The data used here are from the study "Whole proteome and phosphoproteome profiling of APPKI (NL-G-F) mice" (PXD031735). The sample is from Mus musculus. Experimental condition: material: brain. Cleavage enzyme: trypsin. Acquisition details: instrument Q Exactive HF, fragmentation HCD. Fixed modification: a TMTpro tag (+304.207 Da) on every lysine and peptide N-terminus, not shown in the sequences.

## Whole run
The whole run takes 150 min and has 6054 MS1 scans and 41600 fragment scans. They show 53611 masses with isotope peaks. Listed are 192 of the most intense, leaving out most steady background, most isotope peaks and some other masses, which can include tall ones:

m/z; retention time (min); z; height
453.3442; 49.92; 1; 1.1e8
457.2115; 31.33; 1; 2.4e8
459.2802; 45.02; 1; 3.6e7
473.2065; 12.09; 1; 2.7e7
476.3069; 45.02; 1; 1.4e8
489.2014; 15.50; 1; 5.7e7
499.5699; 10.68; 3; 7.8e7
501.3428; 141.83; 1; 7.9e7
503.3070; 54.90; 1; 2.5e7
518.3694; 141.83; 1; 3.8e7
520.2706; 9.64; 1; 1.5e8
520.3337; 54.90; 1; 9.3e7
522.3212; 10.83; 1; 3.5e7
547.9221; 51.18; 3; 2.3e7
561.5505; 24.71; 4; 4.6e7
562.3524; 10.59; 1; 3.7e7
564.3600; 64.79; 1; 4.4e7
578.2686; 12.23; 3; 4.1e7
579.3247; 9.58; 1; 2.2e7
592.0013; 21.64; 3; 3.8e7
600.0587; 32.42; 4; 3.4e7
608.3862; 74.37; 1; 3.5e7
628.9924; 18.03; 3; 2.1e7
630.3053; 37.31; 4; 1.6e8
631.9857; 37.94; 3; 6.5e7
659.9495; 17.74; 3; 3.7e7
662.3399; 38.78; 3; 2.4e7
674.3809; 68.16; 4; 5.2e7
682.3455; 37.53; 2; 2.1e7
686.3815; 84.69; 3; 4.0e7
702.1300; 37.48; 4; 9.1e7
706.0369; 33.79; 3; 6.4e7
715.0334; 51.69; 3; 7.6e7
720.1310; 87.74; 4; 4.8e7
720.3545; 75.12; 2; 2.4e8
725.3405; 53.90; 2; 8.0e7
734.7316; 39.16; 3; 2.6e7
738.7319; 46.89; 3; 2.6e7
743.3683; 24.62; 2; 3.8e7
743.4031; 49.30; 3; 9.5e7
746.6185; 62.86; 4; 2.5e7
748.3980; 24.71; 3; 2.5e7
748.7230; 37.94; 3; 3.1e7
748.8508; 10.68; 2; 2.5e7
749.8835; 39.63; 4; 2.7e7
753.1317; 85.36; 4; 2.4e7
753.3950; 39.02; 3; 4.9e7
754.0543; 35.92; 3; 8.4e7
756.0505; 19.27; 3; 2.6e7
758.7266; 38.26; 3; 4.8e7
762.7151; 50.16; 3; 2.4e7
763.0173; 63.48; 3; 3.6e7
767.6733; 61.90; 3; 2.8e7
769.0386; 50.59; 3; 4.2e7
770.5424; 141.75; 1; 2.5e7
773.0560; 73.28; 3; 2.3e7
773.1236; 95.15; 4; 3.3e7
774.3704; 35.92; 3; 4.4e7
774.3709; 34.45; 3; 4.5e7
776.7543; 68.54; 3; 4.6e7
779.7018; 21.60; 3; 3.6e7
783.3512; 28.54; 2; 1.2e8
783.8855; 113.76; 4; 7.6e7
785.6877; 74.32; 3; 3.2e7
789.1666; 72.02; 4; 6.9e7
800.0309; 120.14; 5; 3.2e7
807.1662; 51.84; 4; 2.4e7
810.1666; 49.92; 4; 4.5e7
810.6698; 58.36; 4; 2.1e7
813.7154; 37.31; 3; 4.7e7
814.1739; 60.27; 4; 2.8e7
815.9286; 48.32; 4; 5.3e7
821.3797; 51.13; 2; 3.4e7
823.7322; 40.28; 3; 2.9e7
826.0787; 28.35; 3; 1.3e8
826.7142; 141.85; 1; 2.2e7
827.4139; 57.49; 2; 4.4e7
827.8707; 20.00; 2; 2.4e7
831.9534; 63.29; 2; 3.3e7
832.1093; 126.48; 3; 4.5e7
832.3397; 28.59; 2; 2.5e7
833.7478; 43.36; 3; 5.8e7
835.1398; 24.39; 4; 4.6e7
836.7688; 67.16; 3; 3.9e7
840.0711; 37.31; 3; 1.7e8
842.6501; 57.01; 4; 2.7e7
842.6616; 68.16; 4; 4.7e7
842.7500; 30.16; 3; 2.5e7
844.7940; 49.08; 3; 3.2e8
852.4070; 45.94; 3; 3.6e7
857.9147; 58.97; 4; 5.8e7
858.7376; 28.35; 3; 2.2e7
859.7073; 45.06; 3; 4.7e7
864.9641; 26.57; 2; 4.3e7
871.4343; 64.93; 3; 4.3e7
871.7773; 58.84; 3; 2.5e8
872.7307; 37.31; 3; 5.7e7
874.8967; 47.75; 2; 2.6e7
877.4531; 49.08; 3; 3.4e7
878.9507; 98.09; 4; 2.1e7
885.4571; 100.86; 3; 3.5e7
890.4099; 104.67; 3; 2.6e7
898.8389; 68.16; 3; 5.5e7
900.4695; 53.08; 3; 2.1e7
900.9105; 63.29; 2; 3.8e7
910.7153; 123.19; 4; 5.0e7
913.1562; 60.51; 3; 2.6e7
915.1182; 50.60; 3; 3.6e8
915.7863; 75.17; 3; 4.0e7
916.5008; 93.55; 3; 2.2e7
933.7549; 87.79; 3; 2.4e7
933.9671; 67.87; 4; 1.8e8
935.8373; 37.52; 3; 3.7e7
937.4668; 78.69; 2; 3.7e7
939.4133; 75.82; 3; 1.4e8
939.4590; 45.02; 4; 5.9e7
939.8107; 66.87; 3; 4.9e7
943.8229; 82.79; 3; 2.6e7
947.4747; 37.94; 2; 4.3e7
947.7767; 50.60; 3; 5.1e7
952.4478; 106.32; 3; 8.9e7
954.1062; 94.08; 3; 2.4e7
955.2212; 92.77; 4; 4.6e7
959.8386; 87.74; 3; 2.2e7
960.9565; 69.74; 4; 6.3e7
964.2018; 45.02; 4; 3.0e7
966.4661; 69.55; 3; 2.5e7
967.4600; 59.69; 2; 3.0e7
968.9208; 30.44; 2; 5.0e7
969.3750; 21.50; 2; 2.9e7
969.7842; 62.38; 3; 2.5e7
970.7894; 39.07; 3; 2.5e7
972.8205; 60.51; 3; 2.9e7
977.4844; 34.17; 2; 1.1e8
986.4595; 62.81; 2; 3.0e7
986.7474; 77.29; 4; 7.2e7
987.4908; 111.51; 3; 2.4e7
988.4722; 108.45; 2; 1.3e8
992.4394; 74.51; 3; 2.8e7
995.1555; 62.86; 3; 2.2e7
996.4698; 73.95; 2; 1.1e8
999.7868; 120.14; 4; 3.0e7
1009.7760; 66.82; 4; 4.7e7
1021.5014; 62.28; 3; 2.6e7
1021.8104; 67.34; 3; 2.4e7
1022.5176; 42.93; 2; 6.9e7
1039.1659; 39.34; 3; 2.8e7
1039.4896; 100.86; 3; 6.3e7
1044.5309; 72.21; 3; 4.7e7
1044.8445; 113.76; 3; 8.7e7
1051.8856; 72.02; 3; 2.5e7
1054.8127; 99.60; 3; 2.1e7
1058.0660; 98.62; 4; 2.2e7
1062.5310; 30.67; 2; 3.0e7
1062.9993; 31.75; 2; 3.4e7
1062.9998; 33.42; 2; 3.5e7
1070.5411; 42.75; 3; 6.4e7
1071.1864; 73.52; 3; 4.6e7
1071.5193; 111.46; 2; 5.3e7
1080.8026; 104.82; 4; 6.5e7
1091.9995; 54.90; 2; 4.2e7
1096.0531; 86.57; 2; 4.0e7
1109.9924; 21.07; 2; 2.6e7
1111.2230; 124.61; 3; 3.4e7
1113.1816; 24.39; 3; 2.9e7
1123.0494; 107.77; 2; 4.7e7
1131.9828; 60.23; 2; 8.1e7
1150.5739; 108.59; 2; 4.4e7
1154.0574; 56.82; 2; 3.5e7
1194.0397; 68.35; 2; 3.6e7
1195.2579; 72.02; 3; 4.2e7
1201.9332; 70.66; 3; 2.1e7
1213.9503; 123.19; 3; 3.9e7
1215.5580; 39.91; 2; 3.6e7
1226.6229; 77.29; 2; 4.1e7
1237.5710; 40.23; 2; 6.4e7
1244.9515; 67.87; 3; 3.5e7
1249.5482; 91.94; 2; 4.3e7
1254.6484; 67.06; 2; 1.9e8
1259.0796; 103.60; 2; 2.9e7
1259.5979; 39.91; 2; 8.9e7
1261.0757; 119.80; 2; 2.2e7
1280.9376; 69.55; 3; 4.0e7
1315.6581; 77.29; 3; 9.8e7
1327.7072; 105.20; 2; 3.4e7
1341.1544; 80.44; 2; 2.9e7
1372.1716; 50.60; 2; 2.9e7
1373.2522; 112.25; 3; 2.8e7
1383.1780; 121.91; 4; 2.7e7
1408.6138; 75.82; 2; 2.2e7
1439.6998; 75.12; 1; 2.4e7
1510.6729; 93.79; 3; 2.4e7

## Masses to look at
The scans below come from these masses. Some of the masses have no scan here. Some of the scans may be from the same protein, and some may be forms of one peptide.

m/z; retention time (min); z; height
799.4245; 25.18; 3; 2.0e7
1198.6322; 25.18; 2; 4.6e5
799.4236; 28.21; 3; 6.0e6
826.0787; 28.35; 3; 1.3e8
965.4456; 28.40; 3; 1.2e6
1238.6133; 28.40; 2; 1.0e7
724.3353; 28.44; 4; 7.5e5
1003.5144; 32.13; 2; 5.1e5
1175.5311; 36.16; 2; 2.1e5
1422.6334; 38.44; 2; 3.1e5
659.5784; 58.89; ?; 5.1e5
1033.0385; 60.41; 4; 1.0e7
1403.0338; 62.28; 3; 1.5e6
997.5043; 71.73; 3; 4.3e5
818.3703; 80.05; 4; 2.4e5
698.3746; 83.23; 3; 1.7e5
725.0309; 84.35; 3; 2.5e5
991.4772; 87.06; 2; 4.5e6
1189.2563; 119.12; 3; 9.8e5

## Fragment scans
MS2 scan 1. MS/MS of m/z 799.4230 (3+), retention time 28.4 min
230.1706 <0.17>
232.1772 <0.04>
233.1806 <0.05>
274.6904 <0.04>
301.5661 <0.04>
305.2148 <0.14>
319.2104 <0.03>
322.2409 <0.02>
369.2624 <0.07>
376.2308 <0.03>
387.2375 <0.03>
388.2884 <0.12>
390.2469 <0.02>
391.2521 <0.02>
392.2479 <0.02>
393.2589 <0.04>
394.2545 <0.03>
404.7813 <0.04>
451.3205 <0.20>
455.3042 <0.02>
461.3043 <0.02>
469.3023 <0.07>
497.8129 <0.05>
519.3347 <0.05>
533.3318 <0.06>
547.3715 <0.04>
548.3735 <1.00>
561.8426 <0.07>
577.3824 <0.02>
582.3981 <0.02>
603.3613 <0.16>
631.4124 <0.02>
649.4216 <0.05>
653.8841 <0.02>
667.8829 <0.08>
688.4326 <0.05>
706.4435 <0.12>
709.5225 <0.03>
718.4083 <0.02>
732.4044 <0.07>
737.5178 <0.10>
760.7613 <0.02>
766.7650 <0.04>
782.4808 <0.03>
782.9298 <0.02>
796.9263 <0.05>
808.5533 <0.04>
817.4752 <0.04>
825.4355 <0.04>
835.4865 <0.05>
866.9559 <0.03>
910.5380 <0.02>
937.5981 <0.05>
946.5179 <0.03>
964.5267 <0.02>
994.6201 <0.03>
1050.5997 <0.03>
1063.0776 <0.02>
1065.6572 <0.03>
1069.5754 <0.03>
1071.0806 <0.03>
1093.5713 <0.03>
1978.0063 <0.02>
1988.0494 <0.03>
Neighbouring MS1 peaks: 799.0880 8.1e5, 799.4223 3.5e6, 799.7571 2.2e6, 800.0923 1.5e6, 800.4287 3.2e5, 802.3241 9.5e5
Match: KAEGAGT[Phospho]EEEGTPK (99%)
From: Brain acid soluble protein 1 (Basp1, Q91XV3)
Peak annotations: 274.6904: y2++; 305.2148: tag ion; 369.2624: b1++; 404.7813: b2++; 451.3205: y1; 469.3023: b3++; 497.8129: b4++; 533.3318: b5++; 548.3735: y2; 561.8426: b6++; 603.3613: b7-H3PO4++; 631.4124: y3-H2O; 649.4216: y3; 667.8829: b8-H3PO4++; 688.4326: y4-H2O; 706.4435: y4; 709.5225: a1; 732.4044: b9-H3PO4++; 737.5178: b1; 766.7650: prec-H3PO4+++; 796.9263: b10-H3PO4++; 808.5533: b2; 817.4752: y5-H2O; 825.4355: b11-H3PO4++; 835.4865: y5; 937.5981: b3; 946.5179: y6-H2O; 964.5267: y6; 994.6201: b4; 1065.6572: b5; 1093.5713: y7

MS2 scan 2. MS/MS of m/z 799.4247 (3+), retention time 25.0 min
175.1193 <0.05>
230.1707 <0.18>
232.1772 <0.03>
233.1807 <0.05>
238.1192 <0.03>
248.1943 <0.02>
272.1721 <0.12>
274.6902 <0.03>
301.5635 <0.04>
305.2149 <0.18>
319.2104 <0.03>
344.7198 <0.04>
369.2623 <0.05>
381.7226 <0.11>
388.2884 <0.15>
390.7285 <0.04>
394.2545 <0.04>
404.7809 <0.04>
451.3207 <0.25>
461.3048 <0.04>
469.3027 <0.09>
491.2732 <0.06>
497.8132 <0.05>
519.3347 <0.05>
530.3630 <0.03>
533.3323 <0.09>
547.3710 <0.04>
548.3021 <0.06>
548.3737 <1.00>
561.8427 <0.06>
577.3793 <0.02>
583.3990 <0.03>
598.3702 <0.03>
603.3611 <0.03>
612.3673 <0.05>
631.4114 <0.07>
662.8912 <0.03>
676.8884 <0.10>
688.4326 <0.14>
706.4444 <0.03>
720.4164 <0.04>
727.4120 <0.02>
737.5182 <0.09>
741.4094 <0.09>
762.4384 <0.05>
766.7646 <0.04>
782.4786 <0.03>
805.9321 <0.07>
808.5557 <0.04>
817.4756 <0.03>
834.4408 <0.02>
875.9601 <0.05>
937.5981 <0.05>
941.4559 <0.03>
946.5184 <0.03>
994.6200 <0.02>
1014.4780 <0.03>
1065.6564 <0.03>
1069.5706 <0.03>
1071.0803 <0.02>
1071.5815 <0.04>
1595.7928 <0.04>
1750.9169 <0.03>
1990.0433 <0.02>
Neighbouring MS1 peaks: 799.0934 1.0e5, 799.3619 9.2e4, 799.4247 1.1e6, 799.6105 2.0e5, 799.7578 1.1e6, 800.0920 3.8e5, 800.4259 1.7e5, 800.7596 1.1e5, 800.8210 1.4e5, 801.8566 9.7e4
Same precursor as scan 1, but 3 min earlier. A modification may sit on another residue here, which would move the fragments between the two sites. Recurring here: scan 1's b4, b4++, b5, b5++, b6++, y1, y2 and y2++.
Match: KAEGAGTEEEGT[Phospho]PK (99%)
From: Brain acid soluble protein 1 (Basp1, Q91XV3)
Peak annotations: 274.6902: y2++; 305.2149: tag ion; 344.7198: y4-H3PO4++; 369.2623: b1++; 404.7809: b2++; 451.3207: y1; 469.3027: b3++; 497.8132: b4++; 530.3630: y2-H2O; 533.3323: b5++; 548.3737: y2; 561.8427: b6++; 603.3611: b7-H2O++; 612.3673: b7++; 631.4114: y3-H3PO4; 676.8884: b8++; 688.4326: y4-H3PO4; 737.5182: b1; 741.4094: b9++; 766.7646: prec-H3PO4+++; 805.9321: b10++; 808.5557: b2; 817.4756: y5-H3PO4; 834.4408: b11++; 875.9601: b12-H3PO4++; 937.5981: b3; 946.5184: y6-H3PO4; 994.6200: b4; 1065.6564: b5; 1750.9169: b12-H3PO4

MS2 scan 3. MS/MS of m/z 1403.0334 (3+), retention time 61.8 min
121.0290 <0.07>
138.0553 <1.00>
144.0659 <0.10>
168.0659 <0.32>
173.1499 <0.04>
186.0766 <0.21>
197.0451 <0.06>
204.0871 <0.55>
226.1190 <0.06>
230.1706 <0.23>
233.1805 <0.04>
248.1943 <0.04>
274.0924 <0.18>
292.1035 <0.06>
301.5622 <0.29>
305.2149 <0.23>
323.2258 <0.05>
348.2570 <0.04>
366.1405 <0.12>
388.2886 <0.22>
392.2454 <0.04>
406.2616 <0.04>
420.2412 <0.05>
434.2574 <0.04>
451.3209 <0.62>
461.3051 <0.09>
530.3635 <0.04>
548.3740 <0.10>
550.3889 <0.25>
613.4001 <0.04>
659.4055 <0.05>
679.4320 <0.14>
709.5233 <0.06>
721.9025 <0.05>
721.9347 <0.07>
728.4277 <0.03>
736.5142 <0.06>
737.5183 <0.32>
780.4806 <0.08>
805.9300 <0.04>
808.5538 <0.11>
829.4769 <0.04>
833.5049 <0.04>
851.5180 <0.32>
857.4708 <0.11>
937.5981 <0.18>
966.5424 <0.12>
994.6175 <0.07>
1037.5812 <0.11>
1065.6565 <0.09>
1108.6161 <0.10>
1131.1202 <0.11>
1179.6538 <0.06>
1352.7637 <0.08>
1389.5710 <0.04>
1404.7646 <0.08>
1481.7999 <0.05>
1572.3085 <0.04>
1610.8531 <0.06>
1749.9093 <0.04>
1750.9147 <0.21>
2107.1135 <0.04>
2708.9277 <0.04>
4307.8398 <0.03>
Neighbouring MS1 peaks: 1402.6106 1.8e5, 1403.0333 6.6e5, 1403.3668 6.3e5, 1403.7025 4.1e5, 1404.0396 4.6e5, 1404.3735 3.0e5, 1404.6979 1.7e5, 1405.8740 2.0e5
Compared with scan 2, this peptide measures about 1810.83 Da heavier. The peaks in common include that scan's b1, b2, b3, b4, b5, b10++ and y1.
Match: KAEGAGTEEEGT[Phospho]PKES[Phospho]EPQAAADATEVK (99%)
From: Brain acid soluble protein 1 (Basp1, Q91XV3)
Peak annotations: 226.1190: int(PQ); 305.2149: tag ion; 451.3209: y1; 530.3635: int(PK); 550.3889: y2; 659.4055: int(PKE); 679.4320: y3; 709.5233: a1; 737.5183: b1; 780.4806: y4; 805.9300: b10++; 808.5538: b2; 833.5049: y5-H2O; 851.5180: y5; 937.5981: b3; 966.5424: y6; 994.6175: b4; 1037.5812: y7; 1065.6565: b5; 1108.6161: y8; 1131.1202: y16-H3PO4++; 1179.6538: y9; 1352.7637: b8; 1404.7646: y11; 1481.7999: b9; 1610.8531: b10; 1750.9147: b12-H3PO4

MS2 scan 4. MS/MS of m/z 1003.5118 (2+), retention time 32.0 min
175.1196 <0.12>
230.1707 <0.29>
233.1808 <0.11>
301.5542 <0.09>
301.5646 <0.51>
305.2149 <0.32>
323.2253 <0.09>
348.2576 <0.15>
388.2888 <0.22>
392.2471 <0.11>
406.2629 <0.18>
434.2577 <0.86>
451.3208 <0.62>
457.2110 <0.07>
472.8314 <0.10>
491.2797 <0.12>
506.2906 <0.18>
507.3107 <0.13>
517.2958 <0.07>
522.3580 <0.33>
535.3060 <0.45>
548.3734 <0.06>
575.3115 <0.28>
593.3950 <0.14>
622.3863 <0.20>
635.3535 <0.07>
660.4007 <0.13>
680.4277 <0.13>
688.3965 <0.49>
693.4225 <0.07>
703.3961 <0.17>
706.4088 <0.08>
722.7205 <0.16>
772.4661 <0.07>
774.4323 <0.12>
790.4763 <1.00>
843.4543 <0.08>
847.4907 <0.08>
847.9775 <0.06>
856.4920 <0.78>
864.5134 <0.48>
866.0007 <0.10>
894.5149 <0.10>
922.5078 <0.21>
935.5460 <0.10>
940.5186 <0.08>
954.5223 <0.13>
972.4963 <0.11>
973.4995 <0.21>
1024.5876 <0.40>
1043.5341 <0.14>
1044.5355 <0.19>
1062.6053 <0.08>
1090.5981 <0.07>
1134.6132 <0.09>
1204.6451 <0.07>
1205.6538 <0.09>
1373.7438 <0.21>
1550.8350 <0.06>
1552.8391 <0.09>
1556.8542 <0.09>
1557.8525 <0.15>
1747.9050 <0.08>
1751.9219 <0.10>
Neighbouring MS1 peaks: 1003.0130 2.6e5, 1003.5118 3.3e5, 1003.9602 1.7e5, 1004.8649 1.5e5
Match: ETPAAS[Phospho]EAPSSAAK at M+1 (99%)
From: Brain acid soluble protein 1 (Basp1, Q91XV3)
Peak annotations: 305.2149: tag ion; 406.2629: a1; 434.2577: b1; 451.3208: y1; 507.3107: a2; 517.2958: b2-H2O; 522.3580: y2; 535.3060: b2; 593.3950: y3; 680.4277: y4; 703.3961: b4; 774.4323: b5; 843.4543: b6-H3PO4; 847.4907: y6-NH3; 864.5134: y6; 935.5460: y7; 972.4963: b7-H3PO4; 973.4995: b7-H3PO4 iso1; 1043.5341: b8-H3PO4; 1044.5355: b8-H3PO4 iso1; 1204.6451: y10-H3PO4; 1205.6538: y10-H3PO4 iso1

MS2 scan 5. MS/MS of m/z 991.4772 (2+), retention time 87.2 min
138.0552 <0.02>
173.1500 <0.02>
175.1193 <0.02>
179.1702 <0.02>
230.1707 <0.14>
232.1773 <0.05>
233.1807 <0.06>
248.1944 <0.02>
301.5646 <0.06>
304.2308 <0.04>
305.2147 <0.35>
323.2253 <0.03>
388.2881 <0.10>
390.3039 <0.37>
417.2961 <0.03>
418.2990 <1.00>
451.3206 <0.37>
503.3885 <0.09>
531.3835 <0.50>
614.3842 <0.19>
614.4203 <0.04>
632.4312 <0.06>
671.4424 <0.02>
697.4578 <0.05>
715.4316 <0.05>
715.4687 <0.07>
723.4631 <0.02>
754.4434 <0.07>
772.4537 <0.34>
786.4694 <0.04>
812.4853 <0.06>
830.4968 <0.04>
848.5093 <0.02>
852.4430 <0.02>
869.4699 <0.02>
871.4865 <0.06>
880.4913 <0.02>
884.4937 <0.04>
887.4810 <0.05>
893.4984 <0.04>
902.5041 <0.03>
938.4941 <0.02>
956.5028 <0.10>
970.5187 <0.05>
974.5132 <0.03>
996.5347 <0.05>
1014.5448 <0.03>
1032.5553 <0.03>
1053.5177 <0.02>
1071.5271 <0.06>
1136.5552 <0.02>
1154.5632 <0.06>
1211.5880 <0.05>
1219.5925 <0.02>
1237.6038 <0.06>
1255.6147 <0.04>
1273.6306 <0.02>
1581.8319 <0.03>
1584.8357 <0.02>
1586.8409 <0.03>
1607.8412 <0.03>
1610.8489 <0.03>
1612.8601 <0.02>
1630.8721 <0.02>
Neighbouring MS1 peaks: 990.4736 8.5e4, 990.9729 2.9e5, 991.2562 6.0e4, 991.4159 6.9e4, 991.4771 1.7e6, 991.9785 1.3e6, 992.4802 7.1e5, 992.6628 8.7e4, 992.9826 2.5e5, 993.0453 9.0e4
Match: LITT[Phospho]DS[Phospho]DGTYK (95%)
From: UPF0606 protein KIAA1549 (Kiaa1549, Q68FD9)
Peak annotations: 305.2147: tag ion; 390.3039: a1; 418.2990: b1; 451.3206: y1; 503.3885: a2; 531.3835: b2; 614.3842: y2; 614.4203: b3-H2O; 632.4312: b3; 715.4316: y3; 715.4687: b4-H3PO4; 754.4434: y4-H2O; 772.4537: y4; 830.4968: b5-H3PO4; 869.4699: y5-H2O; 887.4810: y5; 956.5028: y6-H3PO4; 1071.5271: y7-H3PO4

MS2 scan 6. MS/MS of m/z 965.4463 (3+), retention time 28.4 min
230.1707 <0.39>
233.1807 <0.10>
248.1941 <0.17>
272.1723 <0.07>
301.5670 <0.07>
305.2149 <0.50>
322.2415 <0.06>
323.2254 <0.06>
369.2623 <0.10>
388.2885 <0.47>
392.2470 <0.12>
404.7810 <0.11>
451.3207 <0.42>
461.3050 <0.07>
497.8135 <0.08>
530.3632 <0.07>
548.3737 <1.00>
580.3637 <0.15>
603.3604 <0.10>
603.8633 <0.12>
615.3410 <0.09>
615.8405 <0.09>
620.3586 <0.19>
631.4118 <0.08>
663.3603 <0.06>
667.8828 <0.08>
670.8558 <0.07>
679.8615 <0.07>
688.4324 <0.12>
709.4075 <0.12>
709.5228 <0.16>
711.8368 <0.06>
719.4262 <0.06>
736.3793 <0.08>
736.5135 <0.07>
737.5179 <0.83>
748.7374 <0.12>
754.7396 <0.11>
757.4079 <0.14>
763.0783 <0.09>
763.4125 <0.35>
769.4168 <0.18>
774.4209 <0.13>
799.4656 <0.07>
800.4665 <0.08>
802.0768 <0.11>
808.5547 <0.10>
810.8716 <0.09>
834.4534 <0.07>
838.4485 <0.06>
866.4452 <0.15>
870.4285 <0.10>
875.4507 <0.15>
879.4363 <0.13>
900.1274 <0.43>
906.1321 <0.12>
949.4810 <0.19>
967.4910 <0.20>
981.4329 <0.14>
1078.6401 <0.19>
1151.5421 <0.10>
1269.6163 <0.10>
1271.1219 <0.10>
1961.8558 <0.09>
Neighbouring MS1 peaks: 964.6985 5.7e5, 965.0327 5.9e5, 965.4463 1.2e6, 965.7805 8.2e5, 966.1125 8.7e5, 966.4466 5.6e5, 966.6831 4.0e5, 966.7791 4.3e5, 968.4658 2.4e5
Match: KPEDS[Phospho]ERDS[Phospho]DEEEEK (99%)
From: AT-rich interactive domain-containing protein 4A (Arid4a, F8VPQ2)
Peak annotations: 305.2149: tag ion; 369.2623: b1++; 451.3207: y1; 580.3637: y2; 709.4075: y3; 709.5228: a1; 711.8368: y9-H3PO4++; 737.5179: b1; 774.4209: b8-H3PO4++; 838.4485: y4; 949.4810: y5-H2O; 967.4910: y5; 1078.6401: b4; 1151.5421: y7-H3PO4

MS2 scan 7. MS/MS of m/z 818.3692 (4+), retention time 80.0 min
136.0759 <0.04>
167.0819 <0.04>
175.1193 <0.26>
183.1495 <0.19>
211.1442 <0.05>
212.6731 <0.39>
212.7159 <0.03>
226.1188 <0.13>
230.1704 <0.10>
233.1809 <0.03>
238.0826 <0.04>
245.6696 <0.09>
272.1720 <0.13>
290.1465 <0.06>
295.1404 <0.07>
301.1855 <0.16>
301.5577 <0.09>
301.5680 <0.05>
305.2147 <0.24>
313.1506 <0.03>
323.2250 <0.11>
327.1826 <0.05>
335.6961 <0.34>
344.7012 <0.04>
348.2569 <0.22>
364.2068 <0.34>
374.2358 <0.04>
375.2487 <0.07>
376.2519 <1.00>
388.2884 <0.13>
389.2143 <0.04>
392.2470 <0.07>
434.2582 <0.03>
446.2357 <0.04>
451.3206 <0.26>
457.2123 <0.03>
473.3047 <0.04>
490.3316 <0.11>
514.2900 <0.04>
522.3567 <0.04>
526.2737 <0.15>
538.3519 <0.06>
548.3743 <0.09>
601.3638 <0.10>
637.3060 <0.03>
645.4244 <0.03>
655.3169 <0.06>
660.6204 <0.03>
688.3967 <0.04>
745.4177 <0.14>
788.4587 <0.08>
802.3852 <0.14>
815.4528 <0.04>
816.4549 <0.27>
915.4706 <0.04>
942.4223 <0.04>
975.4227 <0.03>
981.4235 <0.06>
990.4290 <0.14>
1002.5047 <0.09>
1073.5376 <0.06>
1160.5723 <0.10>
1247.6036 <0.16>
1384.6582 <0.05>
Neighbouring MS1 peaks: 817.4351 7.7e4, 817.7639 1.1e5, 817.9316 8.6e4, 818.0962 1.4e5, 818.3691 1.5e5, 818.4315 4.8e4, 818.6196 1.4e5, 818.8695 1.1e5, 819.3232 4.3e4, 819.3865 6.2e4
Match: APQSGAPLPS[Phospho]S[Phospho]GNEQHSSASIFEHVDR at M+1 (55%); else APQSGAPLPS[Phospho]S[Phospho]GN[Deamidated]EQHSSASIFEHVDR (30%); else APQSGAPLPS[Phospho]S[Phospho]GNEQ[Deamidated]HSSASIFEHVDR (10%)
Deamidation and a 13C precursor both add about 1 Da.
From: UPF0606 protein KIAA1549 (Kiaa1549, Q68FD9)
Peak annotations (first sequence): 175.1193: y1; 183.1495: int(PL-CO); 211.1442: int(PL); 226.1188: int(PQ); 290.1465: y2; 295.1404: int(PQS-H2O); 305.2147: tag ion; 313.1506: int(PQS); 348.2569: a1; 376.2519: b1; 389.2143: y3; 473.3047: b2; 526.2737: y4; 601.3638: b3; 637.3060: y5-H2O; 655.3169: y5; 660.6204: y17+++; 688.3967: b4; 745.4177: b5; 788.4587: a6; 802.3852: y6; 816.4549: b6; 915.4706: y7; 1002.5047: y8; 1073.5376: y9; 1160.5723: y10; 1247.6036: y11; 1384.6582: y12

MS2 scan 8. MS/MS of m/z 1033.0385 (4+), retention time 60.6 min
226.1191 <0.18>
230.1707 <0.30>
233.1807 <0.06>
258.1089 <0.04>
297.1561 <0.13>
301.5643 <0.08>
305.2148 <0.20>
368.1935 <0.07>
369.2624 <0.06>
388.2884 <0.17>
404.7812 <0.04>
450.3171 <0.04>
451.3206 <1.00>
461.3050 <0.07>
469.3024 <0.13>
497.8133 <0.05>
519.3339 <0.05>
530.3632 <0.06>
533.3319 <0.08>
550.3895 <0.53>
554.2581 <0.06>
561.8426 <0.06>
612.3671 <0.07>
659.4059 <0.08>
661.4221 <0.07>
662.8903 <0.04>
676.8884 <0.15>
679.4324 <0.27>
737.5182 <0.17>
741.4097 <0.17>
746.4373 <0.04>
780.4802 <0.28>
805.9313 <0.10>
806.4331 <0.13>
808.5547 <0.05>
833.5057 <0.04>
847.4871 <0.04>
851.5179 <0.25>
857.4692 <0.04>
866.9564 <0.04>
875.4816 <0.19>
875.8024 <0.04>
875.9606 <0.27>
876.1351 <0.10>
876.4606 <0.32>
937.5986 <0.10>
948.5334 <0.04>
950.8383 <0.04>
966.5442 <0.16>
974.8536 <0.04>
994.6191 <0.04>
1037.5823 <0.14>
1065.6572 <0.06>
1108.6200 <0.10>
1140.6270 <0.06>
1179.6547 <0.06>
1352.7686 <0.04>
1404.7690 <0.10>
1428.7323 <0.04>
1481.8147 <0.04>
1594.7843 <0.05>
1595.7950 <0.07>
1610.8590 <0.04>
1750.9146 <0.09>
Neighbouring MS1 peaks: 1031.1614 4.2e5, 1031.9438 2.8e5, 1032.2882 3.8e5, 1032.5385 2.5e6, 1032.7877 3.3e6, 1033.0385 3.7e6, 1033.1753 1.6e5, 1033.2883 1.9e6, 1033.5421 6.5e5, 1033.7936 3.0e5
Match: KAEGAGTEEEGT[Phospho]PKESEPQAAADATEVK at M+2 (98%)
From: Brain acid soluble protein 1 (Basp1, Q91XV3)
Peak annotations: 226.1191: int(PQ); 258.1089: int(AEG); 297.1561: int(PQA); 305.2148: tag ion; 368.1935: int(PQAA); 369.2624: b1++; 404.7812: b2++; 451.3206: y1; 469.3024: b3++; 497.8133: b4++; 530.3632: int(PK); 533.3319: b5++; 550.3895: y2; 554.2581: int(PQAAAD); 561.8426: b6++; 612.3671: b7++; 659.4059: int(PKE); 661.4221: y3-H2O; 676.8884: b8++; 679.4324: y3; 737.5182: b1; 741.4097: b9++; 746.4373: int(PKES); 780.4802: y4; 805.9313: b10++; 806.4331: b10++ iso1; 808.5547: b2; 833.5057: y5-H2O; 851.5179: y5; 875.4816: int(PKESE); 875.9606: b12-H3PO4++; 876.4606: b12-H3PO4++ iso1; 937.5986: b3; 948.5334: y6-H2O; 966.5442: y6; 994.6191: b4; 1037.5823: y7; 1065.6572: b5; 1108.6200: y8; 1179.6547: y9; 1352.7686: b8; 1404.7690: y11; 1481.8147: b9; 1610.8590: b10; 1750.9146: b12-H3PO4

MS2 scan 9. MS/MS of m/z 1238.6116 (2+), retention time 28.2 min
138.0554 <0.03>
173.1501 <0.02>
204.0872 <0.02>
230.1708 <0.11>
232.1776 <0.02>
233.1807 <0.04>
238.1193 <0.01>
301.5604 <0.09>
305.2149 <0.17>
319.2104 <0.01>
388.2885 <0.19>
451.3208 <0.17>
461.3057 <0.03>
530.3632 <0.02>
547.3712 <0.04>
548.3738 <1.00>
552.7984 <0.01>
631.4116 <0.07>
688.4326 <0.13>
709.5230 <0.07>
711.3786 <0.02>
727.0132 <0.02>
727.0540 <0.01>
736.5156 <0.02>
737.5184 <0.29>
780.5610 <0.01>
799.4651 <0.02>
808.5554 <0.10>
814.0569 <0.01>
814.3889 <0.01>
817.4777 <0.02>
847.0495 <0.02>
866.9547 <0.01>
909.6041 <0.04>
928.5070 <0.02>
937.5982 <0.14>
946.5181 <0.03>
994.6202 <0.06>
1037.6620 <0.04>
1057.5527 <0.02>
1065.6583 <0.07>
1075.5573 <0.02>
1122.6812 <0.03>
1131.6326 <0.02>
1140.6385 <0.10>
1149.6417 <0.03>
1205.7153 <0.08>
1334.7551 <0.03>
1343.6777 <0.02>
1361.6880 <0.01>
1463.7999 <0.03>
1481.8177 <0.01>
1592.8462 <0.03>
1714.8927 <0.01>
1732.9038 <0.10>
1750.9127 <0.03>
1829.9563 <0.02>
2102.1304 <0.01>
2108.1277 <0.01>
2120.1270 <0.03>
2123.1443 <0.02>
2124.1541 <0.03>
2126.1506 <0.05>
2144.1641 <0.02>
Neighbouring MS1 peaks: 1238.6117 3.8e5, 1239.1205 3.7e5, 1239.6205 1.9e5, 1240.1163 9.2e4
Compared with scan 2, this peptide measures about 79.96 Da heavier. The peaks in common include that scan's b1, b2, b3, b4, b5, y1 and y2.
Match: KAEGAGT[Phospho]EEEGT[Phospho]PK (99%)
From: Brain acid soluble protein 1 (Basp1, Q91XV3)
Peak annotations: 305.2149: tag ion; 451.3208: y1; 530.3632: y2-H2O; 548.3738: y2; 631.4116: y3-H3PO4; 688.4326: y4-H3PO4; 709.5230: a1; 711.3786: y3-H2O; 737.5184: b1; 780.5610: a2; 808.5554: b2; 817.4777: y5-H3PO4; 909.6041: a3; 937.5982: b3; 946.5181: y6-H3PO4; 994.6202: b4; 1037.6620: a5; 1065.6583: b5; 1075.5573: y7-H3PO4; 1122.6812: b6; 1205.7153: b7-H3PO4; 1334.7551: b8-H3PO4; 1463.7999: b9-H3PO4; 1592.8462: b10-H3PO4

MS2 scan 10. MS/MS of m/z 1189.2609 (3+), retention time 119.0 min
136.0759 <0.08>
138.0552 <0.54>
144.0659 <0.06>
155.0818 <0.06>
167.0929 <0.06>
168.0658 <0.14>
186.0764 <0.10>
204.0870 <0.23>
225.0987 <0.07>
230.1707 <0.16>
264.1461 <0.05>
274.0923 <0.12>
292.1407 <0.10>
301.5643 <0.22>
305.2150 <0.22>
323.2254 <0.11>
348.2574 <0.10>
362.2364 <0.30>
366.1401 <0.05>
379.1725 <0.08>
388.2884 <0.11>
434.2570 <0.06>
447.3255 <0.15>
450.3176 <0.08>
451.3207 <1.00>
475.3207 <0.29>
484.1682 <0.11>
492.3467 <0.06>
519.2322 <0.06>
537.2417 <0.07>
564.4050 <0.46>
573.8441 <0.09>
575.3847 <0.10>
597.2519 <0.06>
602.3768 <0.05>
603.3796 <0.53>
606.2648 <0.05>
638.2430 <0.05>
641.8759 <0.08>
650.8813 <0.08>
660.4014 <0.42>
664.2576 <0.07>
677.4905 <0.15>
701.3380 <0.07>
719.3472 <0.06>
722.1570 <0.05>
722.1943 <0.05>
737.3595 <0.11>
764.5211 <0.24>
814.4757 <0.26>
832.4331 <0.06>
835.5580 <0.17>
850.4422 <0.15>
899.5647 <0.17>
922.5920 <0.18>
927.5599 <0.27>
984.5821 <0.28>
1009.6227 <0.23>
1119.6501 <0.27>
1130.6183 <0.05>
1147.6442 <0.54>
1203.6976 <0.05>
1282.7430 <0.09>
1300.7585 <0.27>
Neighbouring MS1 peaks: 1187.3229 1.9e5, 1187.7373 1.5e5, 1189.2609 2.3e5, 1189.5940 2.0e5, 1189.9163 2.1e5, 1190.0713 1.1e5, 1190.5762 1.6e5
Match: GLQGPGLGYPTS[Phospho]S[Phospho]TEDLQPGHSSASLIK (30%); else GLQGPGLGYPT[Phospho]S[Phospho]STEDLQPGHSSASLIK (15%); else GLQGPGLGYPT[Phospho]SS[Phospho]TEDLQPGHSSASLIK (15%); else GLQGPGLGYPTS[Phospho]ST[Phospho]EDLQPGHSSASLIK (15%)
The fragments leave the site open.
From: UPF0606 protein KIAA1549 (Kiaa1549, Q68FD9), if the peptide is right
Peak annotations (first sequence): 136.0759: immonium Y; 155.0818: int(GP); 225.0987: int(HS); 292.1407: int(PGH); 305.2150: tag ion; 362.2364: b1; 379.1725: int(PGHS); 447.3255: a2; 451.3207: y1; 475.3207: b2; 537.2417: int(PGHSSA); 564.4050: y2; 573.8441: y8++; 575.3847: a3; 603.3796: b3; 641.8759: y10-H2O++; 650.8813: y10++; 660.4014: b4; 677.4905: y3; 764.5211: y4; 814.4757: b6; 835.5580: y5; 899.5647: a7; 922.5920: y6; 927.5599: b7; 984.5821: b8; 1009.6227: y7; 1119.6501: a9; 1130.6183: b9-NH3; 1147.6442: b9; 1203.6976: y9; 1282.7430: y10-H2O; 1300.7585: y10

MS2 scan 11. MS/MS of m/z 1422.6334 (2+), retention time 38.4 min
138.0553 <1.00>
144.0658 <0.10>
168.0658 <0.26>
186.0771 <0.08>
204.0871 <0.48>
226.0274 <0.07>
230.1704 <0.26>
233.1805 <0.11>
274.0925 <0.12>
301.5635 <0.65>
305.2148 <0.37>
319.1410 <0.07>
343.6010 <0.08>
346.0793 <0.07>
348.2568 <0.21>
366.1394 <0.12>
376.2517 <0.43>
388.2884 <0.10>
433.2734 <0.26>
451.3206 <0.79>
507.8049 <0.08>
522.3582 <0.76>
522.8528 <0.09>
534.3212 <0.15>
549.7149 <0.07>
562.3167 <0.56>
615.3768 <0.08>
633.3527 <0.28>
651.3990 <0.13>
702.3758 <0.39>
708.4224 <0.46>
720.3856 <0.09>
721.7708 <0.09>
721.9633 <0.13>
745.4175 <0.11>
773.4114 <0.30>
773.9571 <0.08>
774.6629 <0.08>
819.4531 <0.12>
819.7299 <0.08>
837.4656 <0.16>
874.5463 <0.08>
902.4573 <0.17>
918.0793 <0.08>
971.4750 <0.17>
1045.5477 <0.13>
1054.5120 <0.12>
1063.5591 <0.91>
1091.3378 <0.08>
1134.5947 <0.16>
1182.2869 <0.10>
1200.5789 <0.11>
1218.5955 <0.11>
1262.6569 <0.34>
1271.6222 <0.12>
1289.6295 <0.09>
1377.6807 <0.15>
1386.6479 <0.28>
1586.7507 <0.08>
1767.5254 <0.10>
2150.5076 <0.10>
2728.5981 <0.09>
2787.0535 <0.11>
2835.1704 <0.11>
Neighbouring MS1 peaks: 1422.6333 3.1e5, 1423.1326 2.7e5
Match: AGEAS[Phospho]AES[Phospho]TGAADGAAPEEGEAK (50%); else AGEAS[Phospho]AEST[Phospho]GAADGAAPEEGEAK (25%); else AGEASAES[Phospho]T[Phospho]GAADGAAPEEGEAK (20%)
The fragments leave the site open.
From: Brain acid soluble protein 1 (Basp1, Q91XV3)
Peak annotations (first sequence): 305.2148: tag ion; 348.2568: a1; 376.2517: b1; 433.2734: b2; 451.3206: y1; 522.3582: y2; 534.3212: a3; 562.3167: b3; 633.3527: b4; 651.3990: y3; 702.3758: b5-H3PO4; 708.4224: y4; 773.4114: b6-H3PO4; 819.4531: y5-H2O; 837.4656: y5; 902.4573: b7-H3PO4; 1045.5477: y7-H2O; 1063.5591: y7; 1134.5947: y8; 1262.6569: y10; 1377.6807: y11

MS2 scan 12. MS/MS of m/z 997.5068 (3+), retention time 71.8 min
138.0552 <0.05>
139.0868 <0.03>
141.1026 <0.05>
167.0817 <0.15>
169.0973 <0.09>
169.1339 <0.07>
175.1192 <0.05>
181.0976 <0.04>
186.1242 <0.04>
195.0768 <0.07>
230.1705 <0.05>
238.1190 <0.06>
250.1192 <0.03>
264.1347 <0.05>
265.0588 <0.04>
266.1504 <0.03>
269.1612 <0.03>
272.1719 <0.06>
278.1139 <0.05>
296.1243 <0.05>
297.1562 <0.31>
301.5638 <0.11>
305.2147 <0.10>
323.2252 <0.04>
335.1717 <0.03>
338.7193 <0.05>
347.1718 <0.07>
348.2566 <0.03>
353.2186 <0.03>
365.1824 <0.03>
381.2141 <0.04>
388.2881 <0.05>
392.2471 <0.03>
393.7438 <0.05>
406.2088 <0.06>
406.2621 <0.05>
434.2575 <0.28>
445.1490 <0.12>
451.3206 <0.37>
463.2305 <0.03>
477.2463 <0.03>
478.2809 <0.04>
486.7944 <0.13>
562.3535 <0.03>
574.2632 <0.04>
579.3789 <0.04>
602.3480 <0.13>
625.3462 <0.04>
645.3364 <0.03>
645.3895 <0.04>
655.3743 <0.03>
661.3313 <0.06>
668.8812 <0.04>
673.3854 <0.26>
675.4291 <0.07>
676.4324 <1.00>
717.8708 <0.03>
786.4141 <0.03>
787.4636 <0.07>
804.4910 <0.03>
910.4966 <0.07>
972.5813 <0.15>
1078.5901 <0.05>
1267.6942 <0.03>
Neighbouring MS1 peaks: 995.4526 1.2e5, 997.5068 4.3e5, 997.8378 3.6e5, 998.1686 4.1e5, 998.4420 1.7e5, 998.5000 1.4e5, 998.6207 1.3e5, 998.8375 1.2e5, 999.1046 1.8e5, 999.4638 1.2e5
Match: EPAAPAS[Phospho]PAPSPVPS[Phospho]PTPAQPQK (55%); else EPAAPAS[Phospho]PAPSPVPSPT[Phospho]PAQPQK (30%); else EPAAPASPAPS[Phospho]PVPS[Phospho]PTPAQPQK (5%)
The fragments leave the site open.
From: MAP7 domain-containing protein 1 (Map7d1, A2AJI0)
Peak annotations (first sequence): 141.1026: int(PA-CO); 169.0973: int(PA); 265.0588: int(S[Phospho]P); 266.1504: int(PAP); 297.1562: int(PAQ); 305.2147: tag ion; 338.7193: y3++; 381.2141: int(PSPV); 406.2621: a1; 434.2575: b1; 451.3206: y1; 478.2809: y6-NH3++; 486.7944: y6++; 562.3535: y2-NH3; 579.3789: y2; 602.3480: b3; 645.3895: a4; 655.3743: b4-H2O; 668.8812: y10-H3PO4++; 673.3854: b4; 676.4324: y3; 717.8708: y10++; 787.4636: y4-NH3; 804.4910: y4; 910.4966: b7-H3PO4; 972.5813: y6; 1078.5901: b9-H3PO4

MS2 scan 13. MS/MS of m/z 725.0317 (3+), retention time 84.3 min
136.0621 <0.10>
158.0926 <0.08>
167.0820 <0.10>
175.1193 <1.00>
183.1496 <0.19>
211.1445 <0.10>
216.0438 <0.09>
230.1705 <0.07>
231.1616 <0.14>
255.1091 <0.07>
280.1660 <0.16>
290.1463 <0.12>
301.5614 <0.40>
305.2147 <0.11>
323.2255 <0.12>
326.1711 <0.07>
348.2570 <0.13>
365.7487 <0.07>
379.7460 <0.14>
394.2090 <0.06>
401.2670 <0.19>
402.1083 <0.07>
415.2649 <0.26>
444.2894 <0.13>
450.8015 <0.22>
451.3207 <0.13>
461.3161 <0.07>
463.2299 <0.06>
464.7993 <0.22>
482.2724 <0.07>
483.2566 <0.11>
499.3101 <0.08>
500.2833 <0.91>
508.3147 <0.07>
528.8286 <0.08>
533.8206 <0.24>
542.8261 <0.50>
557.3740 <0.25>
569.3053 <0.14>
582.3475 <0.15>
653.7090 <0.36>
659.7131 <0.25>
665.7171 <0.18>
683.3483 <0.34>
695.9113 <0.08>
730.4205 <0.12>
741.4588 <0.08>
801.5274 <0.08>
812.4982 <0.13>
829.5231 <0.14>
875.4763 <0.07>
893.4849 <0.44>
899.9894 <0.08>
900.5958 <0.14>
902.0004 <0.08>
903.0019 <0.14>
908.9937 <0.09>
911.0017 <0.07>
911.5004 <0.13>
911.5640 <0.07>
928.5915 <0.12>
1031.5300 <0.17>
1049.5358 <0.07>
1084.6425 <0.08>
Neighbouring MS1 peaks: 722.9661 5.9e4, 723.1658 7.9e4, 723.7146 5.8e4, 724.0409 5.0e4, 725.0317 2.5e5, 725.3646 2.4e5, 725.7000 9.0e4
Match: RIPSAVSS[Phospho]PLNS[Phospho]PLDR (85%); else RIPSAVS[Phospho]SPLNS[Phospho]PLDR (10%)
The fragments leave the site open.
From: Nuclear pore complex protein Nup153 (Nup153, E9Q3G8)
Peak annotations (first sequence): 158.0926: y1-NH3; 175.1193: y1; 183.1496: int(IP-CO); 211.1445: int(IP); 231.1616: b1++; 290.1463: y2; 305.2147: tag ion; 326.1711: int(PLD); 379.7460: b4++; 415.2649: b5++; 461.3161: b1; 464.7993: b6++; 482.2724: y4-H2O; 483.2566: y4-NH3; 499.3101: b7-H2O++; 500.2833: y4; 508.3147: b7++; 542.8261: b8-H3PO4++; 557.3740: b2-NH3; 569.3053: y5-H3PO4; 683.3483: y6-H3PO4; 741.4588: b4-NH3; 801.5274: a5; 812.4982: b5-NH3; 829.5231: b5; 893.4849: y8-H3PO4; 900.5958: a6; 911.5640: b6-NH3; 928.5915: b6; 1084.6425: b8-H3PO4

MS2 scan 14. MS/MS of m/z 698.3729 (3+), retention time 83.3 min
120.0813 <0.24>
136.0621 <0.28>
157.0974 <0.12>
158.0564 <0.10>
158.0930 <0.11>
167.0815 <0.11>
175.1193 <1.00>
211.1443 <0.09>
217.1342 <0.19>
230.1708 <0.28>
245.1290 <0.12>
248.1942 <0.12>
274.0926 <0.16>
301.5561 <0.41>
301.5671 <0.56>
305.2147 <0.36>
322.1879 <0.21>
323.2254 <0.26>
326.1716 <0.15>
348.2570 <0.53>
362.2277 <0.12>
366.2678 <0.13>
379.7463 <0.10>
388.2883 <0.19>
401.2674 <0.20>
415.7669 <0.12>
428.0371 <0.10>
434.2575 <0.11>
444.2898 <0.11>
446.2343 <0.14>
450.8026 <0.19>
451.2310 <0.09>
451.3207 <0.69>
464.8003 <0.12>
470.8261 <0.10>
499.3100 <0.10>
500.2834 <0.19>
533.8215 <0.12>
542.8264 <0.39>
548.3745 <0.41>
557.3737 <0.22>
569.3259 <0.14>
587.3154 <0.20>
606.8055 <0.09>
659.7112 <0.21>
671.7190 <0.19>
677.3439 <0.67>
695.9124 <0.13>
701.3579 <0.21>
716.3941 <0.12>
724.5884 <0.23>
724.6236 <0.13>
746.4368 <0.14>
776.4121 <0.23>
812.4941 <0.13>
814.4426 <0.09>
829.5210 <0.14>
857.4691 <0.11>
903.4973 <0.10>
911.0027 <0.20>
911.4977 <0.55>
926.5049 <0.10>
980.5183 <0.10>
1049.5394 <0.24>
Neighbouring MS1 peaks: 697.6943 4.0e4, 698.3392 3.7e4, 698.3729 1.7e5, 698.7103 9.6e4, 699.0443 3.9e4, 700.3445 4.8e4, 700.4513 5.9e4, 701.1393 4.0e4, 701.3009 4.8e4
Against scan 13, the neutral mass is about 79.98 Da lighter. Shared peaks include scan 13's b4++, b5, b6++, y1 and y4.
Match: RIPSAVS[Phospho]SPLNSPLDR (50%); else RIPSAVSS[Phospho]PLNSPLDR (45%)
The fragments leave the site open.
From: Nuclear pore complex protein Nup153 (Nup153, E9Q3G8)
Peak annotations (first sequence): 158.0930: y1-NH3; 175.1193: y1; 305.2147: tag ion; 326.1716: int(PLD); 379.7463: b4++; 464.8003: b6++; 499.3100: b7-H3PO4++; 500.2834: y4; 542.8264: b8-H3PO4++; 557.3737: b2-NH3; 587.3154: y5; 701.3579: y6; 812.4941: b5-NH3; 814.4426: y7; 829.5210: b5; 911.4977: y8; 980.5183: y9-H2O

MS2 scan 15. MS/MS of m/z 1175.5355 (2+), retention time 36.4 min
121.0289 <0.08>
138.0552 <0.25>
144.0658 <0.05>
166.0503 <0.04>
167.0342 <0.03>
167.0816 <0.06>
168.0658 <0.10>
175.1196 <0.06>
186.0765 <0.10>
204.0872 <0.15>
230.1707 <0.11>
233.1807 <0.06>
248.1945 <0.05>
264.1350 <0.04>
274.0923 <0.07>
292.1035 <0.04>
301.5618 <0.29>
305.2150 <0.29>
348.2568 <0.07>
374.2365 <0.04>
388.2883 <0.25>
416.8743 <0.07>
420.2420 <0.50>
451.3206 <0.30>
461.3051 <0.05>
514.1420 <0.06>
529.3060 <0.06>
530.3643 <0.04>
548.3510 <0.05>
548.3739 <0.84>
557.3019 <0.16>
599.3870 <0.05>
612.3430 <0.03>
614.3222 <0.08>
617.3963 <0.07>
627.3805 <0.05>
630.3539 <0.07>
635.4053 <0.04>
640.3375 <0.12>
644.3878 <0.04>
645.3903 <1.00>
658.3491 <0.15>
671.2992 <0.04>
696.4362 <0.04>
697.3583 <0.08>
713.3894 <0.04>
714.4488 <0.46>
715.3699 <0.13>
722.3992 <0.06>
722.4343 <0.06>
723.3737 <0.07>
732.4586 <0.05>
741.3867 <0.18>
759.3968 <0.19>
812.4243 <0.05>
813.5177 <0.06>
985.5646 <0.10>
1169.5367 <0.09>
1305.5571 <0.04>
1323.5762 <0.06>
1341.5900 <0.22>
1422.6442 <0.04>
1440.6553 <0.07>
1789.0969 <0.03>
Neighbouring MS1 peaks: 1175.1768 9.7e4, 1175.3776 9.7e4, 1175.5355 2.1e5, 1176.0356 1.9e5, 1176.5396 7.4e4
Match: DHTTPS[Phospho]EN[Deamidated]GDVPS[Phospho]PK (90%)
From: UPF0606 protein KIAA1549 (Kiaa1549, Q68FD9)
Peak annotations: 305.2150: tag ion; 420.2420: b1; 451.3206: y1; 529.3060: a2; 530.3643: y2-H2O; 548.3739: y2; 557.3019: b2; 617.3963: y3-H3PO4; 630.3539: a3; 640.3375: b3-H2O; 658.3491: b3; 671.2992: b10-H3PO4++; 697.3583: y3-H2O; 714.4488: y4-H3PO4; 715.3699: y3; 741.3867: b4-H2O; 759.3968: b4; 812.4243: y4; 813.5177: y5-H3PO4; 985.5646: y7-H3PO4; 1169.5367: b8-H3PO4; 1341.5900: b10-H3PO4; 1440.6553: b11-H3PO4

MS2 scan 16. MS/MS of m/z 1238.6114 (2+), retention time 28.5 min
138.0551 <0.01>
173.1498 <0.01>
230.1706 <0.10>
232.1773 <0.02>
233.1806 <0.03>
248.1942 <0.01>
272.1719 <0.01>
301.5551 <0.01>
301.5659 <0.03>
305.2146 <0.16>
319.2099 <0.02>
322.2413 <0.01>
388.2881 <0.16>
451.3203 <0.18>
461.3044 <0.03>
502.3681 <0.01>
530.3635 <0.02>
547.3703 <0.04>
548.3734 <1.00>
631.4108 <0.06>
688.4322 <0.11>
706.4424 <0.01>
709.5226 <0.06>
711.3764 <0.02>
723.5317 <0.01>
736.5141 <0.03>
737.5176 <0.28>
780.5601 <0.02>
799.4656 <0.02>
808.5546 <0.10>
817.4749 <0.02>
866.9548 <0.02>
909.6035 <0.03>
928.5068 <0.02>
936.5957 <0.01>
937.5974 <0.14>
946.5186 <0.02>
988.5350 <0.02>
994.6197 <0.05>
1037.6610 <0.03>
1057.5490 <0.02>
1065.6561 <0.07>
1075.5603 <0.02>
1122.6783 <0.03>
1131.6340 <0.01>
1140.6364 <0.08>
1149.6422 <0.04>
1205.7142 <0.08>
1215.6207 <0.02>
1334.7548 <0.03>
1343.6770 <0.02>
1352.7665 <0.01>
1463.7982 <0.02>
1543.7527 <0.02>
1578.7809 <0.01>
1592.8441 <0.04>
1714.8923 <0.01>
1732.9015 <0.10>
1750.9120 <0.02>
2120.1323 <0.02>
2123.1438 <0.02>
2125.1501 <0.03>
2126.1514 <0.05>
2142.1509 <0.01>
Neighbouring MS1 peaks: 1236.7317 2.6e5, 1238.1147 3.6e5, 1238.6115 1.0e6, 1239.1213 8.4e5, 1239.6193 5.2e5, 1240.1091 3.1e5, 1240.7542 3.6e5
The same precursor as scan 9 and at about the same time. The peaks in common include that scan's b1, b2, b3, b4, b5, b6, y1 and y2.
Match: KAEGAGT[Phospho]EEEGT[Phospho]PK (99%)
From: Brain acid soluble protein 1 (Basp1, Q91XV3)
Peak annotations: 305.2146: tag ion; 451.3203: y1; 530.3635: y2-H2O; 548.3734: y2; 631.4108: y3-H3PO4; 688.4322: y4-H3PO4; 709.5226: a1; 711.3764: y3-H2O; 737.5176: b1; 780.5601: a2; 808.5546: b2; 817.4749: y5-H3PO4; 909.6035: a3; 937.5974: b3; 946.5186: y6-H3PO4; 994.6197: b4; 1037.6610: a5; 1065.6561: b5; 1075.5603: y7-H3PO4; 1122.6783: b6; 1205.7142: b7-H3PO4; 1334.7548: b8-H3PO4; 1463.7982: b9-H3PO4; 1592.8441: b10-H3PO4

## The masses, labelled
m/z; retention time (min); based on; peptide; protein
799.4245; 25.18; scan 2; KAEGAGTEEEGT[Phospho]PK; Basp1
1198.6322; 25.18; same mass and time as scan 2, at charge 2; KAEGAGTEEEGT[Phospho]PK; Basp1
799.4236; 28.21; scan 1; KAEGAGT[Phospho]EEEGTPK; Basp1
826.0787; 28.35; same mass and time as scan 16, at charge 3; KAEGAGT[Phospho]EEEGT[Phospho]PK; Basp1
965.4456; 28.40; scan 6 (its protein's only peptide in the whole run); KPEDS[Phospho]ERDS[Phospho]DEEEEK; Arid4a (rests on one peptide)
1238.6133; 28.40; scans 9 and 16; KAEGAGT[Phospho]EEEGT[Phospho]PK; Basp1
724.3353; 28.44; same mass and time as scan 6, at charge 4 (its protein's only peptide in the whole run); KPEDS[Phospho]ERDS[Phospho]DEEEEK; Arid4a (rests on one peptide)
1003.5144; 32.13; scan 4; ETPAAS[Phospho]EAPSSAAK at M+1; Basp1
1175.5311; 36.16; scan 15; DHTTPS[Phospho]EN[Deamidated]GDVPS[Phospho]PK; Kiaa1549
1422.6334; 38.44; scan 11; AGEAS[Phospho]AES[Phospho]TGAADGAAPEEGEAK (site uncertain); Basp1
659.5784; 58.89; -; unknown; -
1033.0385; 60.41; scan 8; KAEGAGTEEEGT[Phospho]PKESEPQAAADATEVK at M+2; Basp1
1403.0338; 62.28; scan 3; KAEGAGTEEEGT[Phospho]PKES[Phospho]EPQAAADATEVK; Basp1
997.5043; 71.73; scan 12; EPAAPAS[Phospho]PAPSPVPS[Phospho]PTPAQPQK (site uncertain); Map7d1
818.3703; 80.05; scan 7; APQSGAPLPS[Phospho]S[Phospho]GNEQHSSASIFEHVDR at M+1 (uncertain); Kiaa1549
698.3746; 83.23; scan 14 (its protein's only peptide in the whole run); RIPSAVS[Phospho]SPLNSPLDR (site uncertain); Nup153 (rests on one peptide)
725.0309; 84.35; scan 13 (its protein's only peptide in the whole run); RIPSAVSS[Phospho]PLNS[Phospho]PLDR (site uncertain); Nup153 (rests on one peptide)
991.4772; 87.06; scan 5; LITT[Phospho]DS[Phospho]DGTYK; Kiaa1549
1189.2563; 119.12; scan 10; GLQGPGLGYPTS[Phospho]S[Phospho]TEDLQPGHSSASLIK (only a guess); Kiaa1549, if the peptide is right

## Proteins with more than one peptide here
- Scans 1, 2, 3, 4, 8, 9, 11 and 16: 4 peptides of Brain acid soluble protein 1 (Basp1, Q91XV3). These scans cover residues 25-52, 124-146 and 182-195 of its 226 residues.
- Scans 5, 7 and 15: 3 peptides of UPF0606 protein KIAA1549 (Kiaa1549, Q68FD9). These scans cover residues 1372-1386, 1434-1460 and 1608-1618 of its 1940 residues. Scan 10 may belong here too.